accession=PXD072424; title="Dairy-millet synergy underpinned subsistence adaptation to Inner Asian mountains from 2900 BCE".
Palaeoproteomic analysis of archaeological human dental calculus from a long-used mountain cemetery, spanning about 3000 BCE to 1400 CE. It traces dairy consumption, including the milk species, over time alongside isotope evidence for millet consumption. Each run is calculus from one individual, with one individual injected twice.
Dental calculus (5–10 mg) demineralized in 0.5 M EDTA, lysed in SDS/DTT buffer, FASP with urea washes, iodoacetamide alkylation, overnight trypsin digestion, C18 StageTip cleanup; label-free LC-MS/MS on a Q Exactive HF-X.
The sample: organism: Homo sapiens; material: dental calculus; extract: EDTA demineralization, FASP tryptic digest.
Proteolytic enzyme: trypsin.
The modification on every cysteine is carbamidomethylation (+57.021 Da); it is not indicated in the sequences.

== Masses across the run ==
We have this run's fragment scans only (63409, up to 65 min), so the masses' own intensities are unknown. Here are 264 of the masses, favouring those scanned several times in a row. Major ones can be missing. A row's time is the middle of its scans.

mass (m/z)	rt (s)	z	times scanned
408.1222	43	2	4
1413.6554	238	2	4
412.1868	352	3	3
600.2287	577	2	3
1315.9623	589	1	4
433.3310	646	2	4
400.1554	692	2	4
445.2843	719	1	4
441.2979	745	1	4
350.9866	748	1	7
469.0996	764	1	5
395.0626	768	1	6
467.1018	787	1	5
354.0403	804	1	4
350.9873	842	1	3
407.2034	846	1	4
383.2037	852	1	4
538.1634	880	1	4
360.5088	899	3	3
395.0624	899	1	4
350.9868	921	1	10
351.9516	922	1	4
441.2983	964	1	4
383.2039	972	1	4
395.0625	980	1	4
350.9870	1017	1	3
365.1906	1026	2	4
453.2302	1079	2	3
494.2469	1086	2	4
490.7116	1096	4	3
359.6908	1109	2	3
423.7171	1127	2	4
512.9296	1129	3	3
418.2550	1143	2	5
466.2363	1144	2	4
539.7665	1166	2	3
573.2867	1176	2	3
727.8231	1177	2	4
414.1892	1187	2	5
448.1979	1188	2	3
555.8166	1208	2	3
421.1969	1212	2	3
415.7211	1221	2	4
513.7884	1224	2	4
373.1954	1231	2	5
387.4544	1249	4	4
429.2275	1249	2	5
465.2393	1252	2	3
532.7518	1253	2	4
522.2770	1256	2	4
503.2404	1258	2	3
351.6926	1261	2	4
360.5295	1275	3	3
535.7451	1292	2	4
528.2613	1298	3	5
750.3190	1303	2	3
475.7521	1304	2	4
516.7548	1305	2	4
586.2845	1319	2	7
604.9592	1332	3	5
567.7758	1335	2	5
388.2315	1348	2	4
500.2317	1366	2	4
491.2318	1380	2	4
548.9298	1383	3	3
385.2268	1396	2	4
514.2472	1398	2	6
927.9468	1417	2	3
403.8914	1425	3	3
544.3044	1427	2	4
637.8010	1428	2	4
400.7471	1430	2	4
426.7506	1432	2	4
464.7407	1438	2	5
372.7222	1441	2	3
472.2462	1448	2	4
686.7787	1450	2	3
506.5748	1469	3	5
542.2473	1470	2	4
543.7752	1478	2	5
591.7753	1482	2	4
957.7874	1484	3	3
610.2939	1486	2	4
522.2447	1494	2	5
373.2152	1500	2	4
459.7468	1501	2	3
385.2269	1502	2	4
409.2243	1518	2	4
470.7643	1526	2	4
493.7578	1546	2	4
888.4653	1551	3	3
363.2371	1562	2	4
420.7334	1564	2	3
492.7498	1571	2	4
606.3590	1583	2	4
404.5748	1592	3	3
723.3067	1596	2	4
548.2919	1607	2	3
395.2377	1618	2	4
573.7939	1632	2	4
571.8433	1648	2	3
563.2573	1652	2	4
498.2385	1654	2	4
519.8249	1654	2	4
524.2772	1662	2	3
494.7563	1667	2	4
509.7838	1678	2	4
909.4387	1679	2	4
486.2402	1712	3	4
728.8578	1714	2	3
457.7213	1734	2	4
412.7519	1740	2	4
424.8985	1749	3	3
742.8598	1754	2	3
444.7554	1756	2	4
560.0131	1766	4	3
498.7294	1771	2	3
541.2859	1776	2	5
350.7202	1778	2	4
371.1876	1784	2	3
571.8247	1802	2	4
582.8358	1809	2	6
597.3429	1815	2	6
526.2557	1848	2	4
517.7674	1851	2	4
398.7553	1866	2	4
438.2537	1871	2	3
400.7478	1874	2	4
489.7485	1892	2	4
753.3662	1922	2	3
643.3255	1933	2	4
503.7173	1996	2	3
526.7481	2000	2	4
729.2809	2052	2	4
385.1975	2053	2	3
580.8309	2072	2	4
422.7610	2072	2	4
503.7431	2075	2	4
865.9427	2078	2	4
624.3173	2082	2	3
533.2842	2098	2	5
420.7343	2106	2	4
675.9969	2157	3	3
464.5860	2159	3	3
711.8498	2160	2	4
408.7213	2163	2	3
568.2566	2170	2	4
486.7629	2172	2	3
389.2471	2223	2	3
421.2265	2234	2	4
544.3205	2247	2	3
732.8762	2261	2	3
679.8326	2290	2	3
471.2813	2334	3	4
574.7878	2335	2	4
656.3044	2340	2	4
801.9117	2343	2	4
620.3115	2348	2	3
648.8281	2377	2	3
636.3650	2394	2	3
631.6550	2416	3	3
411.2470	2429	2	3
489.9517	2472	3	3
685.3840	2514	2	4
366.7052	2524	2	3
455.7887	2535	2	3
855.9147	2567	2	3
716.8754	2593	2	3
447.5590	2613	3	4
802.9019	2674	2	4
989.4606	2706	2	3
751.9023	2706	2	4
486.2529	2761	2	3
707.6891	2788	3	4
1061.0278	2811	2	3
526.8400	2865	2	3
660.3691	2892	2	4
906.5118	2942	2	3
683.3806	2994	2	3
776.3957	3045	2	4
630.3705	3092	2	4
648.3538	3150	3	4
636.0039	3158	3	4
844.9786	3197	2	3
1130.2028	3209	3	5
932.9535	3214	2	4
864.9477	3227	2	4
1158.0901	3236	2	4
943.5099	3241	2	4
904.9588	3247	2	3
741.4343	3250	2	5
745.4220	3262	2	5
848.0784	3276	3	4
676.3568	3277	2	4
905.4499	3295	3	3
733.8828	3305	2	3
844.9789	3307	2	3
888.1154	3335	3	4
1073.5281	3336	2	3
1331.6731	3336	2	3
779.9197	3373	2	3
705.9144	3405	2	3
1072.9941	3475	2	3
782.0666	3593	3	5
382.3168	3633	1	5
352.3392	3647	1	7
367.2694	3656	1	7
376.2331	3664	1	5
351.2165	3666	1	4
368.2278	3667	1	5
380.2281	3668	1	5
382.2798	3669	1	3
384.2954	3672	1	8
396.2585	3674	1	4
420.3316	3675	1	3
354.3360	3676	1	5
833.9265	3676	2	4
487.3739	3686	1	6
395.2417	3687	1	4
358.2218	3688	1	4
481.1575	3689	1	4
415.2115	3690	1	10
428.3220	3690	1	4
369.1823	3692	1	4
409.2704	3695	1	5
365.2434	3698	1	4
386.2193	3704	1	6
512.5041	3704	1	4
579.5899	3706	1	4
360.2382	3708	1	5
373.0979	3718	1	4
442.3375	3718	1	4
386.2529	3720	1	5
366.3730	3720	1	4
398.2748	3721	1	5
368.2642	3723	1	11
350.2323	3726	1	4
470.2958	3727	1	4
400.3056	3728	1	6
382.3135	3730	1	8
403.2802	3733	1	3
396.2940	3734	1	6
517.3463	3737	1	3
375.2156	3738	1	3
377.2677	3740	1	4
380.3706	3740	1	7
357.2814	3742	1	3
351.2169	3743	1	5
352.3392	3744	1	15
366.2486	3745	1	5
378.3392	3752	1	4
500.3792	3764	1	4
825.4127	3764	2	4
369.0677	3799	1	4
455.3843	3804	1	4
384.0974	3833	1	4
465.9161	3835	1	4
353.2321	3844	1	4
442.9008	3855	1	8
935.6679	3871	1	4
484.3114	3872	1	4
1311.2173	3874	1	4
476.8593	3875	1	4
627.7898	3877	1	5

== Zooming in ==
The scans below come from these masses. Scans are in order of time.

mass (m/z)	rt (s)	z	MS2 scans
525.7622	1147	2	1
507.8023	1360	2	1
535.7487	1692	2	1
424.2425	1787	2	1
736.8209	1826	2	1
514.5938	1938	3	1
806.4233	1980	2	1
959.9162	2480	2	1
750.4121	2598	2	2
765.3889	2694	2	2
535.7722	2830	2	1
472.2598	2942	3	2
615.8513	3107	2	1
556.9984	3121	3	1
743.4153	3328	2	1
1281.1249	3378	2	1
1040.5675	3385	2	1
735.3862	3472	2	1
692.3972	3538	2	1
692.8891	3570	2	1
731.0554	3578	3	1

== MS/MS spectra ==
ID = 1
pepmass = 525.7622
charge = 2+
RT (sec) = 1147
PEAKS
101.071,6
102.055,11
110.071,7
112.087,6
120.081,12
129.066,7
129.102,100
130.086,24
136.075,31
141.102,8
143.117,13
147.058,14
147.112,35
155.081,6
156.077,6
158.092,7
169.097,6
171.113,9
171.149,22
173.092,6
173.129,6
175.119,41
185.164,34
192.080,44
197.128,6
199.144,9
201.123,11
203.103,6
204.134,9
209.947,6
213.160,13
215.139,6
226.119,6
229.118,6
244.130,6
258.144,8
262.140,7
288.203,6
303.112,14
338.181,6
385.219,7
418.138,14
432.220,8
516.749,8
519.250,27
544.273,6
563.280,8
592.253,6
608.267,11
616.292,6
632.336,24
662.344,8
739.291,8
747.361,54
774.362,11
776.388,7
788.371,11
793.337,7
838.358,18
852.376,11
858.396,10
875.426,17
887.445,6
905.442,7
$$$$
Likeliest peptide: VLTEAAM[Oxidation]N[Deamidated]GK (about even)
Annotated peaks:
y(1)	147.112
y(2)	204.134
y(6)	608.267
y(8)	838.358
b(2)	213.160
y(1)-H2O	129.102
y(1)-NH3	130.086
y(6)-CH4SO	544.273
y(8)-CH4SO	774.362
y(9)-CH4SO	887.445
a(2)	185.164
precursor-H2O(2+)	516.749
imm(E)	102.055

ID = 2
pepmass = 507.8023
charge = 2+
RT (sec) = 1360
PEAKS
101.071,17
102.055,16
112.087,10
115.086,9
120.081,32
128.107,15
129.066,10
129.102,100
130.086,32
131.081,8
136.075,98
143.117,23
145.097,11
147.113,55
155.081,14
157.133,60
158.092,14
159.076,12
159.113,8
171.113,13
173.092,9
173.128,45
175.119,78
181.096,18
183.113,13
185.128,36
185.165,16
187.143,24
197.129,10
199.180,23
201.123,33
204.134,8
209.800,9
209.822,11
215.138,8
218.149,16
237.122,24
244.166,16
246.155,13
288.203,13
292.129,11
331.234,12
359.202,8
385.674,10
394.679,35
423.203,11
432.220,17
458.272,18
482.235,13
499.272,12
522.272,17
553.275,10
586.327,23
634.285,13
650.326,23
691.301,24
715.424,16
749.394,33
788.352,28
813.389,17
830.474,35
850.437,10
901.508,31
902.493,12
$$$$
Likeliest peptide: IAGGNATVIAK (almost certain)
Annotated peaks:
y(1)	147.113
y(2)	218.149
y(3)	331.234
y(9)	830.474
y(10)	901.508
b(2)	185.128
y(1)-H2O	129.102
y(1)-NH3	130.086
y(2)-NH3	201.123
a(2)	157.133

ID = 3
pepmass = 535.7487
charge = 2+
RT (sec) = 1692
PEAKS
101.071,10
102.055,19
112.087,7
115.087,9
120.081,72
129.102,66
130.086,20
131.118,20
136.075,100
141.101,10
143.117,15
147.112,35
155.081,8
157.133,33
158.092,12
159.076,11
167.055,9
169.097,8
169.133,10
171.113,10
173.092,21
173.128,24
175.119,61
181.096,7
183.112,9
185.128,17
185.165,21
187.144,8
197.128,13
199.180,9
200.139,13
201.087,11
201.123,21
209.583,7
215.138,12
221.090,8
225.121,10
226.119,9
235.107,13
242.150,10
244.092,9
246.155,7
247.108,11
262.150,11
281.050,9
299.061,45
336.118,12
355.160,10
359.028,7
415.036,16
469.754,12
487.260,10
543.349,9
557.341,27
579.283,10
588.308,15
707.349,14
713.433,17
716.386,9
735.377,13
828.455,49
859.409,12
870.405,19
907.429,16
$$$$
Likeliest peptide: YGDFTSAGPR (almost certain)
Annotated peaks:
y(1)	175.119
y(5)	487.260
y(6)	588.308
y(7)	735.377
y(9)	907.429
b(2)	221.090
b(3)	336.118
y(1)-NH3	158.092
internal AGP	226.119
imm(R-NH3)	112.087
imm(F)	120.081
imm(Y)	136.075

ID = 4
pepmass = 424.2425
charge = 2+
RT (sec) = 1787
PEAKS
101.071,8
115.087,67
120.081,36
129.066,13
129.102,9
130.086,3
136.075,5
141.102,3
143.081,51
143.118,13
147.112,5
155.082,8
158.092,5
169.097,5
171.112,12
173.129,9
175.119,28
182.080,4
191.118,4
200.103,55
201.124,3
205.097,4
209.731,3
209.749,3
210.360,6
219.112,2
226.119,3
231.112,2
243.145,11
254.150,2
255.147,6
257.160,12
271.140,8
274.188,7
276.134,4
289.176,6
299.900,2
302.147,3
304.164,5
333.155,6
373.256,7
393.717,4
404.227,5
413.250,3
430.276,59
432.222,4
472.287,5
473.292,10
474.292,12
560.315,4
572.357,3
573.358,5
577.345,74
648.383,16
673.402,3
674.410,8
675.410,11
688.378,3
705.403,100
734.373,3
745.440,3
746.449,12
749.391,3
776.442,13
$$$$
Likeliest peptide: AAGAFGVVR (almost certain)
Annotated peaks:
y(1)	175.119
y(2)	274.188
y(3)	373.256
y(4)	430.276
y(5)	577.345
y(5)(2+)	289.176
y(6)	648.383
y(7)	705.403
y(8)	776.442
b(2)	143.081
b(3)	200.103
b(4)	271.140
y(1)-NH3	158.092
y(2)-NH3	257.160
y(4)-NH3	413.250
y(5)-NH3	560.315
y(7)-NH3	688.378
a(2)	115.087
a(4)	243.145
internal AG-CO	101.071
internal AG	129.066
internal AF-CO	191.118
internal FG	205.097
internal AF	219.112
internal GAF	276.134
internal FGV	304.164
internal GAFG	333.155
imm(F)	120.081

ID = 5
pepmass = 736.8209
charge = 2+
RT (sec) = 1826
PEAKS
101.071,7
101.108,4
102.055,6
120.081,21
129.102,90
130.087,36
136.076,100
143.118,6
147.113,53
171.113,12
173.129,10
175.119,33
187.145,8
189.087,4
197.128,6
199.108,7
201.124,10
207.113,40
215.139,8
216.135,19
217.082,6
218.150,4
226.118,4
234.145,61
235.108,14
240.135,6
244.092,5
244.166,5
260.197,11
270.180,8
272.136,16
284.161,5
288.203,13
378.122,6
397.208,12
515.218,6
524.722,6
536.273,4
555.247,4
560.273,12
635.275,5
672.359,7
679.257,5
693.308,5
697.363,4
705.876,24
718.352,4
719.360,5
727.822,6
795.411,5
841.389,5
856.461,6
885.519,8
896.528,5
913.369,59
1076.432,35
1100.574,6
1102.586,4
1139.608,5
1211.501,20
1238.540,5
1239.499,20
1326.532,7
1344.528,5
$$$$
Likeliest peptide: SFEDRYDYYSK (almost certain)
Annotated peaks:
y(1)	147.113
y(2)	234.145
y(3)	397.208
y(4)	560.273
y(8)(2+)	555.247
y(9)	1238.540
y(10)(2+)	693.308
b(2)	235.108
b(5)	635.275
b(7)	913.369
b(8)	1076.432
b(9)	1239.499
b(10)	1326.532
y(1)-H2O	129.102
y(1)-NH3	130.087
y(2)-H2O	216.135
a(2)	207.113
a(9)	1211.501
precursor-H2O(2+)	727.822
internal DR	272.136
imm(K)	101.108
imm(E)	102.055
imm(F)	120.081
imm(Y)	136.076

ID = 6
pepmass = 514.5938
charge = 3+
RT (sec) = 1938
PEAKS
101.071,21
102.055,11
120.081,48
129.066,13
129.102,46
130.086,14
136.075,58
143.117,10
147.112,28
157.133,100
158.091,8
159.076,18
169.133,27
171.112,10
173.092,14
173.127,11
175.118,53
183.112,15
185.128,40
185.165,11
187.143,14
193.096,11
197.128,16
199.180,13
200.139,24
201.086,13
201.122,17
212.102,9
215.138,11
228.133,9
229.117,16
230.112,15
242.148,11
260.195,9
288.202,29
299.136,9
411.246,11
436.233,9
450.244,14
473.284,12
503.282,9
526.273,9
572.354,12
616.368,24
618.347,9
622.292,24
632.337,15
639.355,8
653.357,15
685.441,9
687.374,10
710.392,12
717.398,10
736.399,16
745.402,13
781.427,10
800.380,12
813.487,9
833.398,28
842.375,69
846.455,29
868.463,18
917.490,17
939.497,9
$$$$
Likeliest peptide: GASSAASAASAAIDHVR (highly likely)
Annotated peaks:
y(1)	175.118
y(3)	411.246
y(4)	526.273
y(5)	639.355
y(6)	710.392
y(7)	781.427
y(8)	868.463
y(9)	939.497
b(2)	129.066
y(1)-NH3	158.091
a(2)	101.071

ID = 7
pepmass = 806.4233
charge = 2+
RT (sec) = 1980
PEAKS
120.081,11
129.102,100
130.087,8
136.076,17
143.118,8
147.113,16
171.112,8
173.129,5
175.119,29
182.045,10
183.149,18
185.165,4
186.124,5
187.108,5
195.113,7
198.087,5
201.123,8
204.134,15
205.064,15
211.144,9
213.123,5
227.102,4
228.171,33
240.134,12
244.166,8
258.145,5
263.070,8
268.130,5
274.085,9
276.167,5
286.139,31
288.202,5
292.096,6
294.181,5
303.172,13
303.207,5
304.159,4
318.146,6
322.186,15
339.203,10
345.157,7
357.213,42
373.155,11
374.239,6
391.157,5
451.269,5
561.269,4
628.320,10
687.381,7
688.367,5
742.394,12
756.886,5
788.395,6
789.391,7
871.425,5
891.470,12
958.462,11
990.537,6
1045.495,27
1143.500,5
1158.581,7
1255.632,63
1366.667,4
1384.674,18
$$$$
Likeliest peptide: VKEPISSEYQYLR (almost certain)
Annotated peaks:
y(1)	175.119
y(2)	288.202
y(3)	451.269
y(5)	742.394
y(6)	871.425
y(7)	958.462
y(8)	1045.495
y(9)	1158.581
y(10)	1255.632
y(10)(2+)	628.320
y(11)	1384.674
y(12)(2+)	756.886
b(2)	228.171
b(3)	357.213
y(11)-H2O	1366.667
b(2)-NH3	211.144
b(3)-H2O	339.203
imm(Y)	136.076

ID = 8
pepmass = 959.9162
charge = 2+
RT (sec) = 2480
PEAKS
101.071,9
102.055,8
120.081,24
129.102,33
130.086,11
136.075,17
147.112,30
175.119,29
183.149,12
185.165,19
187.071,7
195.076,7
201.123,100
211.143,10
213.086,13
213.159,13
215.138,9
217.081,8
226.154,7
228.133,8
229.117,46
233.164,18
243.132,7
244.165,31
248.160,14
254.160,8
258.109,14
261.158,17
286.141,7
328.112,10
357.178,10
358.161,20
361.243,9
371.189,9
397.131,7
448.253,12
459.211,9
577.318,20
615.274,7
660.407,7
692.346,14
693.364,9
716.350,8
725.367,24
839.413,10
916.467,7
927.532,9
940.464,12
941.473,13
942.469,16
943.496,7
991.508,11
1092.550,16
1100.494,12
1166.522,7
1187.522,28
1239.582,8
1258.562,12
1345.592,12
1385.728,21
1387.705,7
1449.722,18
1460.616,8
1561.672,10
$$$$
Likeliest peptide: DIETDSASCTFDSQ[Deamidated]LTK (highly likely)
Annotated peaks:
y(1)	147.112
y(2)	248.160
y(3)	361.243
y(5)	577.318
y(6)	692.346
y(7)	839.413
y(8)	940.464
y(9)	1100.494
y(10)	1187.522
y(11)	1258.562
y(12)	1345.592
y(13)	1460.616
y(14)	1561.672
b(2)	229.117
b(3)	358.161
b(4)	459.211
y(1)-H2O	129.102
y(1)-NH3	130.086
a(2)	201.123
internal LT	215.138
internal TD	217.081
internal IE	243.132
imm(E)	102.055
imm(F)	120.081
y(8)+i	941.473

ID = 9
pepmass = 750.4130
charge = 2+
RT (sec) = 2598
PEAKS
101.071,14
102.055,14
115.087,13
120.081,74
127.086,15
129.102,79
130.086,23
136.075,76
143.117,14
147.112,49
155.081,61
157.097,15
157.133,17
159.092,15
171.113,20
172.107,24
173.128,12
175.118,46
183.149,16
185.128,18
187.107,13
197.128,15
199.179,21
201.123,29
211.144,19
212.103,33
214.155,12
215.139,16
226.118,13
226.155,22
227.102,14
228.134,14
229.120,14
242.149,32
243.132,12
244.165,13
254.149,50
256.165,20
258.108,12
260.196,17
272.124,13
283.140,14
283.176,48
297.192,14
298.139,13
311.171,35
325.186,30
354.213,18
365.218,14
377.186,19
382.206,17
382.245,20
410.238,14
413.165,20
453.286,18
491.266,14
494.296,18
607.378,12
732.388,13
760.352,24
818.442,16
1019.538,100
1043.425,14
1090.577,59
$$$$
Likeliest peptide: VGPGVAPEADIYALK (about even); else VGPGVAPEADLYALK (about even)
Leucine and isoleucine cannot be told apart here.
Annotated peaks under the best match:
y(1)	147.112
y(2)	260.196
y(4)	494.296
y(5)	607.378
y(9)	1019.538
y(10)	1090.577
b(2)	157.097
b(3)	254.149
b(4)	311.171
b(5)	410.238
y(1)-NH3	130.086
a(2)	129.102
a(3)	226.155
a(4)	283.176
a(5)	382.245
internal GPG	212.103
internal GVA	228.134
internal APE	298.139
internal PGVA	325.186
internal PEAD	413.165
imm(E)	102.055
imm(Y)	136.075

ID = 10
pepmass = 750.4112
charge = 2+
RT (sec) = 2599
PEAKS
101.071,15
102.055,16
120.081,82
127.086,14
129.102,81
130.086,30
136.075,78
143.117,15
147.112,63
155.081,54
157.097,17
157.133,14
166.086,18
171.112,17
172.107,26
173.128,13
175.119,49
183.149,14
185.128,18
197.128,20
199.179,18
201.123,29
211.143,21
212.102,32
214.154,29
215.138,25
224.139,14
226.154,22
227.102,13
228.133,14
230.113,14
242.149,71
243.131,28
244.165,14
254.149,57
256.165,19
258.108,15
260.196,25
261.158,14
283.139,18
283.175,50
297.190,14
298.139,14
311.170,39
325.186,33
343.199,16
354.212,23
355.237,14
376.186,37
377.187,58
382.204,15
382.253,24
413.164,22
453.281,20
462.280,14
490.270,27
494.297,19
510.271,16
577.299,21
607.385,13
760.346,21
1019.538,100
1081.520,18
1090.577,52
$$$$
Likeliest peptide: VGPGVAPEADIYALK (about even); else VGPGVAPEADLYALK (about even)
Leucine and isoleucine cannot be told apart here.
Annotated peaks under the best match:
y(1)	147.112
y(2)	260.196
y(4)	494.297
y(5)	607.385
y(9)	1019.538
y(9)(2+)	510.271
y(10)	1090.577
b(2)	157.097
b(3)	254.149
b(4)	311.170
y(1)-NH3	130.086
a(2)	129.102
a(3)	226.154
a(4)	283.175
internal GPG	212.102
internal GVA	228.133
internal APE	298.139
internal PGVA	325.186
internal PEAD	413.164
imm(E)	102.055
imm(Y)	136.075

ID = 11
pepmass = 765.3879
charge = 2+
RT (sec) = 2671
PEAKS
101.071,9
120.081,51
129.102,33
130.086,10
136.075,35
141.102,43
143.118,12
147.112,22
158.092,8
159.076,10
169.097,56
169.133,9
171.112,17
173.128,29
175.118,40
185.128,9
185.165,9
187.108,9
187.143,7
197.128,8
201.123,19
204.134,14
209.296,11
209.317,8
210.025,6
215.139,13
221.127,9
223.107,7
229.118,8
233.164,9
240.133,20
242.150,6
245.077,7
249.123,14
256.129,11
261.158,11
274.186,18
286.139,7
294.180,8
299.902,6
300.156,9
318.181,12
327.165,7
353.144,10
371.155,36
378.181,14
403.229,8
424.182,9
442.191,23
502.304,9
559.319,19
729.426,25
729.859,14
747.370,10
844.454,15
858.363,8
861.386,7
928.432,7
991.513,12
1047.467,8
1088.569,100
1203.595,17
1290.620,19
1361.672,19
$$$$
Likeliest peptide: no reliable match

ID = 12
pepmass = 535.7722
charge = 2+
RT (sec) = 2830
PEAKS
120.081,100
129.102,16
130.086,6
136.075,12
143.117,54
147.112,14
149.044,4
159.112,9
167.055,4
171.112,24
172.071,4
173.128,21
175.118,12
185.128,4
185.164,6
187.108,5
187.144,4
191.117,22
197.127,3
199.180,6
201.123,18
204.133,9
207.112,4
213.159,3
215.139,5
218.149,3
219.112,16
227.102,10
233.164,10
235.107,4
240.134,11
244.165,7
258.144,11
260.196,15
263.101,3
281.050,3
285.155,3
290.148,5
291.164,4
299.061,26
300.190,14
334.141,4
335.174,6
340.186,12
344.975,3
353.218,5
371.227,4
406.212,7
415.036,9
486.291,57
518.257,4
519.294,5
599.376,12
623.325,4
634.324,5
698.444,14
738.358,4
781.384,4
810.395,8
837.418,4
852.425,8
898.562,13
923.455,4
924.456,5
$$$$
Likeliest peptide: FAAFDIAMGK (almost certain)
Annotated peaks:
y(1)	147.112
y(2)	204.133
y(3)	335.174
y(4)	406.212
y(5)	519.294
y(6)	634.324
y(7)	781.384
y(8)	852.425
y(9)	923.455
b(2)	219.112
b(3)	290.148
y(1)-H2O	129.102
y(1)-NH3	130.086
y(2)-NH3	187.108
a(2)	191.117
internal AFD	334.141
imm(F)	120.081
y(9)+i	924.456

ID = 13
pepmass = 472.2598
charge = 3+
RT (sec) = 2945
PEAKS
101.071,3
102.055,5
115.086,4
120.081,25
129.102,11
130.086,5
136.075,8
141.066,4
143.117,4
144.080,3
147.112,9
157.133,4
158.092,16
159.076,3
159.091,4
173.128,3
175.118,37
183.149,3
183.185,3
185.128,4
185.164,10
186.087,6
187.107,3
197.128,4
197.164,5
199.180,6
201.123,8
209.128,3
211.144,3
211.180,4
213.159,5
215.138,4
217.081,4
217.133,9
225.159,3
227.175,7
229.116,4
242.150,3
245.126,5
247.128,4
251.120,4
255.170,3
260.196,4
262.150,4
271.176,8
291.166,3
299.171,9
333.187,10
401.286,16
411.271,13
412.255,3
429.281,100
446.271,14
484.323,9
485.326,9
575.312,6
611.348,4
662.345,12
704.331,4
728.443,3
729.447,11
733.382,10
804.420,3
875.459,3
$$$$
Likeliest peptide: NALLQAAASELASR (almost certain)
Annotated peaks:
y(1)	175.118
y(2)	262.150
y(3)	333.187
y(4)	446.271
y(5)	575.312
y(6)	662.345
y(7)	733.382
y(8)	804.420
y(9)	875.459
b(2)	186.087
b(3)	299.171
b(4)	412.255
b(6)	611.348
y(2)-NH3	245.126
a(2)	158.092
a(3)	271.176
imm(Q)	101.071
imm(E)	102.055

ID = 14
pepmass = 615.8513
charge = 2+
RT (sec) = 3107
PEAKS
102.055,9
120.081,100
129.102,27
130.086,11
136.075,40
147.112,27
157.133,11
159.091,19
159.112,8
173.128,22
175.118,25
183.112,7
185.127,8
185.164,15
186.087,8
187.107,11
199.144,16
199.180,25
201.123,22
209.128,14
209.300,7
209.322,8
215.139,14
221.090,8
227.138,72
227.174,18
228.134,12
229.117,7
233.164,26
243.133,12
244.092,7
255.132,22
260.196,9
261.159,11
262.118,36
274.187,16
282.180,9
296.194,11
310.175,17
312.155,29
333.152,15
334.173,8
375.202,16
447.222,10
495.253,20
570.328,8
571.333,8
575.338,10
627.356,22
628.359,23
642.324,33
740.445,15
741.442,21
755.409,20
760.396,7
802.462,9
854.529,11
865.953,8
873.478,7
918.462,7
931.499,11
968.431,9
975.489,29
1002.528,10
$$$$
Likeliest peptide: VSLENLTDVLK (highly likely)
Annotated peaks:
y(1)	147.112
y(2)	260.196
y(5)	575.338
y(7)	802.462
y(8)	931.499
b(2)	187.107
y(1)-H2O	129.102
y(1)-NH3	130.086
b(3)-H2O	282.180
a(2)	159.112
imm(E)	102.055

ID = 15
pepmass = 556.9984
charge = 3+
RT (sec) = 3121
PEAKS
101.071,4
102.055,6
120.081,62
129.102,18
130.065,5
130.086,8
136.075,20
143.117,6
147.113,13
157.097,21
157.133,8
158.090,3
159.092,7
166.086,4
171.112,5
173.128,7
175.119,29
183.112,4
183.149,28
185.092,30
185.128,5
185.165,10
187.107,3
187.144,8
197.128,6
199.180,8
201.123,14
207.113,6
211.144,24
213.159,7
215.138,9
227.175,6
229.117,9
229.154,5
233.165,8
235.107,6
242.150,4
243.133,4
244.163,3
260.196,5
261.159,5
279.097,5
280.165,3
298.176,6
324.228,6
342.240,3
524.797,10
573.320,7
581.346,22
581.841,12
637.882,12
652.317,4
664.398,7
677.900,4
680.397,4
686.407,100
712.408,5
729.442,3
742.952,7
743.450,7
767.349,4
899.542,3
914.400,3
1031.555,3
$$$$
Likeliest peptide: SPLPLLAFTPLRSTR (almost certain)
Annotated peaks:
y(1)	175.119
y(6)	729.442
y(9)(2+)	524.797
y(10)(2+)	581.346
y(11)(2+)	637.882
y(12)(2+)	686.407
y(13)(2+)	742.952
b(2)	185.092
b(3)	298.176
y(1)-NH3	158.090
y(6)-NH3	712.408
y(9)-NH3	1031.555
y(12)-NH3(2+)	677.900
b(3)-H2O	280.165
a(2)	157.097
internal LA-CO	157.133
internal PL-CO	183.149
internal LA	185.128
internal LL-CO	199.180
internal PL	211.144
internal LL	227.175
internal LPL	324.228
imm(F)	120.081
y(13)(2+)+i	743.450

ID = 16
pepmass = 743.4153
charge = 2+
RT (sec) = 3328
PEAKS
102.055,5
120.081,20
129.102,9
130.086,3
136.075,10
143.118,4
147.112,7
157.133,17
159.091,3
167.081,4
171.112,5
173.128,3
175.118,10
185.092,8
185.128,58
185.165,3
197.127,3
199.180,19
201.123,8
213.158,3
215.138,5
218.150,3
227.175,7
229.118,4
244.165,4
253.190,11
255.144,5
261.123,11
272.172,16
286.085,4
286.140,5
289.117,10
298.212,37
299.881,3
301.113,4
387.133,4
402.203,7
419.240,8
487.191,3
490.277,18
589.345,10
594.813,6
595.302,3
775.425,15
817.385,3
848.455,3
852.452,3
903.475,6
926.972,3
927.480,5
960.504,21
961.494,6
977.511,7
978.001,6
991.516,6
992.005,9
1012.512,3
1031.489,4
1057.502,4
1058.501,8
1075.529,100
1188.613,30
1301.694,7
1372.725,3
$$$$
Likeliest peptide: LALIDGQWVAFPR (almost certain)
Annotated peaks:
y(1)	175.118
y(2)	272.172
y(3)	419.240
y(4)	490.277
y(5)	589.345
y(6)	775.425
y(7)	903.475
y(8)	960.504
y(9)	1075.529
y(10)	1188.613
y(10)(2+)	594.813
y(11)	1301.694
y(12)	1372.725
b(2)	185.128
b(3)	298.212
y(2)-NH3	255.144
y(9)-NH3	1058.501
a(2)	157.133
internal VA-CO	143.118
internal VA	171.112
internal LI-CO	199.180
internal ID-CO	201.123
internal LI	227.175
internal ID	229.118
internal IDG	286.140
internal DGQ	301.113
internal DGQW	487.191
imm(F)	120.081
imm(W)	159.091

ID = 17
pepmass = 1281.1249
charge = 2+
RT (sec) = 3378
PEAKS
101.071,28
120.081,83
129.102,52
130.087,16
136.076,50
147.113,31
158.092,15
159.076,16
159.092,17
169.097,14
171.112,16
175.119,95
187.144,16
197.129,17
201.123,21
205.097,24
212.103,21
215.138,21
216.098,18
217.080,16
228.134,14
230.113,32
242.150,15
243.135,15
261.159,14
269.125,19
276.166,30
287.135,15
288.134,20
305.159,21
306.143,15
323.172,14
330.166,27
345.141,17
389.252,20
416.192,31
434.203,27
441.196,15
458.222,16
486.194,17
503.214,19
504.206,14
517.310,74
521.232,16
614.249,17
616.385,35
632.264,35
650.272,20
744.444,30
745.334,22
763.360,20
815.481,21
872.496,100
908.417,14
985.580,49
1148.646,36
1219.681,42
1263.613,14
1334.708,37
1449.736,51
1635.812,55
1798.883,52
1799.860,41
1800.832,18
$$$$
Likeliest peptide: FGTQSEIYWDDAYLGAQVGAITR (almost certain)
Annotated peaks:
y(1)	175.119
y(2)	276.166
y(3)	389.252
y(5)	517.310
y(6)	616.385
y(7)	744.444
y(8)	815.481
y(9)	872.496
y(10)	985.580
y(11)	1148.646
y(12)	1219.681
y(13)	1334.708
y(14)	1449.736
y(15)	1635.812
y(16)	1798.883
b(2)	205.097
b(3)	306.143
b(4)	434.203
b(5)	521.232
b(6)	650.272
b(7)	763.360
y(1)-NH3	158.092
b(3)-H2O	288.134
b(4)-H2O	416.192
b(5)-NH3	504.206
b(6)-H2O	632.264
b(8)-H2O	908.417
internal GT	159.076
internal LG	171.112
internal IT-CO	187.144
internal IT-H2O	197.129
internal TQ-H2O	212.103
internal IT	215.138
internal QS	216.098
internal SE	217.080
internal QV	228.134
internal TQ	230.113
internal LGA	242.150
internal EI	243.135
internal GTQ-H2O	269.125
internal GTQ	287.135
internal SEI	330.166
internal QSE	345.141
internal QSEI	458.222
imm(Q)	101.071
imm(F)	120.081
imm(Y)	136.076
imm(W)	159.092

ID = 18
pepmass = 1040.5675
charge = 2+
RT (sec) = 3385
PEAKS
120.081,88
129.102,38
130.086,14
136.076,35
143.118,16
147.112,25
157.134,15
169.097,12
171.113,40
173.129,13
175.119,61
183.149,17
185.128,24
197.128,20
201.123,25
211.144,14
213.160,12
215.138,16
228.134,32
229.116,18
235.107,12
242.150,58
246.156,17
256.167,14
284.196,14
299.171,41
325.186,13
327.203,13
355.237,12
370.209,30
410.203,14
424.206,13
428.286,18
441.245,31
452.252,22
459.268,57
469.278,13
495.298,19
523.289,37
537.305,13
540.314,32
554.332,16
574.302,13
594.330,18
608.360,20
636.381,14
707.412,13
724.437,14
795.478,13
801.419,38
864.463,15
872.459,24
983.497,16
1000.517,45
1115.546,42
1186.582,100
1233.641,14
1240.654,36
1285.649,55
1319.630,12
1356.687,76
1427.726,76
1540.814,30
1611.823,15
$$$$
Likeliest peptide: VAALNALAAVADQAGGLDNVAR (almost certain)
Annotated peaks:
y(1)	175.119
y(2)	246.156
y(4)	459.268
y(8)	801.419
y(9)	872.459
y(10)	1000.517
y(11)	1115.546
y(12)	1186.582
y(13)	1285.649
y(14)	1356.687
y(15)	1427.726
y(16)	1540.814
b(2)	171.113
b(3)	242.150
b(4)	355.237
b(5)	469.278
b(6)	540.314
b(8)	724.437
b(9)	795.478
y(10)-NH3	983.497
b(5)-NH3	452.252
b(6)-NH3	523.289
b(8)-NH3	707.412
a(2)	143.118
internal AL-CO	157.134
internal AL	185.128
internal LD-CO	201.123
internal LN	228.134
internal LD	229.116
internal AAL	256.167
internal ALN	299.171
internal ALAA	327.203
internal AALN	370.209

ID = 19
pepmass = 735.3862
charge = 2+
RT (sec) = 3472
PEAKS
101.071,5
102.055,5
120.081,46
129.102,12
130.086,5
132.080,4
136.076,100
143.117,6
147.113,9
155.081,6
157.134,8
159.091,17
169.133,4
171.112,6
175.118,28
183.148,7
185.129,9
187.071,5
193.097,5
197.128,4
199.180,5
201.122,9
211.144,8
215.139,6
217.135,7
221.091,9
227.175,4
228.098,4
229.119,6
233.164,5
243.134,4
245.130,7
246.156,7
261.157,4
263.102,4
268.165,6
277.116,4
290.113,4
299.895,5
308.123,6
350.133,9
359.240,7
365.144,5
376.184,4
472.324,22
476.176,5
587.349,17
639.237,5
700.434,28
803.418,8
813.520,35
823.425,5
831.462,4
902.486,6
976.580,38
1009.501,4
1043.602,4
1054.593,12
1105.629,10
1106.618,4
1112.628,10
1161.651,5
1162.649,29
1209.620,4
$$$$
Likeliest peptide: SGYGQ[Deamidated]YLLDILAR (almost certain)
Annotated peaks:
y(1)	175.118
y(2)	246.156
y(3)	359.240
y(4)	472.324
y(5)	587.349
y(6)	700.434
y(7)	813.520
y(8)	976.580
y(9)	1105.629
y(10)	1162.649
b(3)	308.123
b(4)	365.144
b(3)-H2O	290.113
b(5)-H2O	476.176
b(6)-H2O	639.237
internal LA-CO	157.134
internal LA	185.129
internal GQ[Deamidated]	187.071
internal GY-CO	193.097
internal LL-CO	199.180
internal LD-CO	201.122
internal GY	221.091
internal LL	227.175
internal LD	229.119
internal YGQ[Deamidated]	350.133
imm(Y)	136.076

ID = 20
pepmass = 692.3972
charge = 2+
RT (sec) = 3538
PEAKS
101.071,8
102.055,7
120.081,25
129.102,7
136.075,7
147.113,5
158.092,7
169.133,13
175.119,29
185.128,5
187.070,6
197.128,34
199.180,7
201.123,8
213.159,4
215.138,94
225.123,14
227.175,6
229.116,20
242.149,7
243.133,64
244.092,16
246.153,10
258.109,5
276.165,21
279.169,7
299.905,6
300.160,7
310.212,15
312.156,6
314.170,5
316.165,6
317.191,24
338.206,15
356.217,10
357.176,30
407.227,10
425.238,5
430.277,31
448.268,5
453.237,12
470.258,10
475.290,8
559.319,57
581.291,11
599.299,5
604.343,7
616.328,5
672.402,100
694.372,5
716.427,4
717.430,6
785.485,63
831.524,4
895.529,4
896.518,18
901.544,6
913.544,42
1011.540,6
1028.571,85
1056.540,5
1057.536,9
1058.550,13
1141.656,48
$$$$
Likeliest peptide: ELLDQLLELAAR (almost certain)
Annotated peaks:
y(1)	175.119
y(2)	246.153
y(3)	317.191
y(4)	430.277
y(5)	559.319
y(6)	672.402
y(7)	785.485
y(8)	913.544
y(9)	1028.571
y(10)	1141.656
b(2)	243.133
b(3)	356.217
b(5)	599.299
y(1)-NH3	158.092
y(8)-H2O	895.529
y(8)-NH3	896.518
y(8)-H2O(2+)	448.268
y(9)-NH3	1011.540
b(2)-H2O	225.123
b(3)-H2O	338.206
b(4)-H2O	453.237
b(5)-H2O	581.291
b(6)-H2O	694.372
a(1)	102.055
a(2)	215.138
internal LA	185.128
internal LL-CO	199.180
internal LD-CO	201.123
internal LL	227.175
internal LD	229.116
internal QL	242.149
internal DQ	244.092
internal ELA	314.170
internal LDQ	357.176
internal LLDQ	470.258
imm(Q)	101.071

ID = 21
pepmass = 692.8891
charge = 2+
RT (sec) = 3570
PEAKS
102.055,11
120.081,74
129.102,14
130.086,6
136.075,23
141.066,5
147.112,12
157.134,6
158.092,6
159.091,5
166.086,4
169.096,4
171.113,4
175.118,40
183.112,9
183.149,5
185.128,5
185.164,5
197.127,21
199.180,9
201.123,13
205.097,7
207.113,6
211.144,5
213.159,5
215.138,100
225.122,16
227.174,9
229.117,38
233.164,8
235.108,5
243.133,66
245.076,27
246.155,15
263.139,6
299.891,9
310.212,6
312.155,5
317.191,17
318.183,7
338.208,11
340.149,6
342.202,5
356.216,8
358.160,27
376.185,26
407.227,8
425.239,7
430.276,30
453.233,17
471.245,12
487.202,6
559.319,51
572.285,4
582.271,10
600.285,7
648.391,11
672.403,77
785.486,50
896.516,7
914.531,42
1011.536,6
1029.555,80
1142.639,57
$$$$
Against scan 20, this peptide measures about 0.98 Da heavier. Shared peaks include that scan's b(3), y(1), y(2), y(3), y(4), y(5), y(6) and y(7). Shifted by that mass: scan 20's b(5) to 600.285, y(8) to 914.531, y(9) to 1029.555, y(10) to 1142.639.
Likeliest peptide: ELLDQ[Deamidated]LLELAAR (almost certain)
Annotated peaks:
y(1)	175.118
y(2)	246.155
y(3)	317.191
y(4)	430.276
y(5)	559.319
y(6)	672.403
y(7)	785.486
y(8)	914.531
y(9)	1029.555
y(10)	1142.639
b(2)	243.133
b(3)	356.216
b(4)	471.245
b(5)	600.285
y(1)-NH3	158.092
y(8)-H2O	896.516
y(9)-H2O	1011.536
b(2)-H2O	225.122
b(3)-H2O	338.208
b(4)-H2O	453.233
b(5)-H2O	582.271
a(1)	102.055
a(2)	215.138
internal LA-CO	157.134
internal LA	185.128
internal LL-CO	199.180
internal LD-CO	201.123
internal LL	227.174
internal LD	229.117
internal DQ[Deamidated]	245.076
internal LLD	342.202
internal LDQ[Deamidated]	358.160

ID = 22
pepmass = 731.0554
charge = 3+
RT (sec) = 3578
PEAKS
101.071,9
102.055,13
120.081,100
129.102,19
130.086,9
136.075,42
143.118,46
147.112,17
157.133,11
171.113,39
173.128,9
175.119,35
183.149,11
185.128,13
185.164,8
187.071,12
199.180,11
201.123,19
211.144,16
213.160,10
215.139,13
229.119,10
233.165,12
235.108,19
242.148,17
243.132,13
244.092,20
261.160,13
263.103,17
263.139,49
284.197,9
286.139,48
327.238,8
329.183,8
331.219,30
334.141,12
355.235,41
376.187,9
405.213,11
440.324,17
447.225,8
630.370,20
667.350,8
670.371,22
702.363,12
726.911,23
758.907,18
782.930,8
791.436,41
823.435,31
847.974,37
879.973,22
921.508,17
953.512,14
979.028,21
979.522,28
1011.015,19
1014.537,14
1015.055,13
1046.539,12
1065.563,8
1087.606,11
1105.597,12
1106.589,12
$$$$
Likeliest peptide: VADFLELAEVM[Oxidation]VLDALDRR (almost certain)
Annotated peaks:
y(1)	175.119
y(2)	331.219
y(5)	630.370
y(12)(2+)	702.363
y(13)(2+)	758.907
y(14)(2+)	823.435
y(15)(2+)	879.973
y(16)(2+)	953.512
y(17)(2+)	1011.015
y(18)(2+)	1046.539
b(2)	171.113
b(3)	286.139
y(12)-CH4SO(2+)	670.371
y(13)-CH4SO(2+)	726.911
y(14)-CH4SO(2+)	791.436
y(15)-CH4SO(2+)	847.974
y(16)-CH4SO(2+)	921.508
y(17)-CH4SO(2+)	979.028
y(18)-CH4SO(2+)	1014.537
a(2)	143.118
internal ADF	334.141
internal DFL	376.187
internal ADFL	447.225
imm(E)	102.055
imm(F)	120.081
y(17)-CH4SO(2+)+i	979.522

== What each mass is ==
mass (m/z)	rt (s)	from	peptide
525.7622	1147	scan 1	VLTEAAM[Oxidation]N[Deamidated]GK (uncertain)
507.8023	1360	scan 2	IAGGNATVIAK
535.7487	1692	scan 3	YGDFTSAGPR
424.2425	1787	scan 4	AAGAFGVVR
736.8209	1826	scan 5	SFEDRYDYYSK
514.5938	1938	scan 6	GASSAASAASAAIDHVR
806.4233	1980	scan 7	VKEPISSEYQYLR
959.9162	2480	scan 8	DIETDSASCTFDSQ[Deamidated]LTK
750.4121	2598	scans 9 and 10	VGPGVAPEADIYALK (I or L uncertain)
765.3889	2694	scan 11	unknown
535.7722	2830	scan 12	FAAFDIAMGK
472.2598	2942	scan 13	NALLQAAASELASR
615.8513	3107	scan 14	VSLENLTDVLK
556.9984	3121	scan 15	SPLPLLAFTPLRSTR
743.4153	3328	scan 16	LALIDGQWVAFPR
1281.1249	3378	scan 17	FGTQSEIYWDDAYLGAQVGAITR
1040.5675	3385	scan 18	VAALNALAAVADQAGGLDNVAR
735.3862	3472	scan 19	SGYGQ[Deamidated]YLLDILAR
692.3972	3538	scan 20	ELLDQLLELAAR
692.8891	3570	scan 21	ELLDQ[Deamidated]LLELAAR
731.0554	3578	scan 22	VADFLELAEVM[Oxidation]VLDALDRR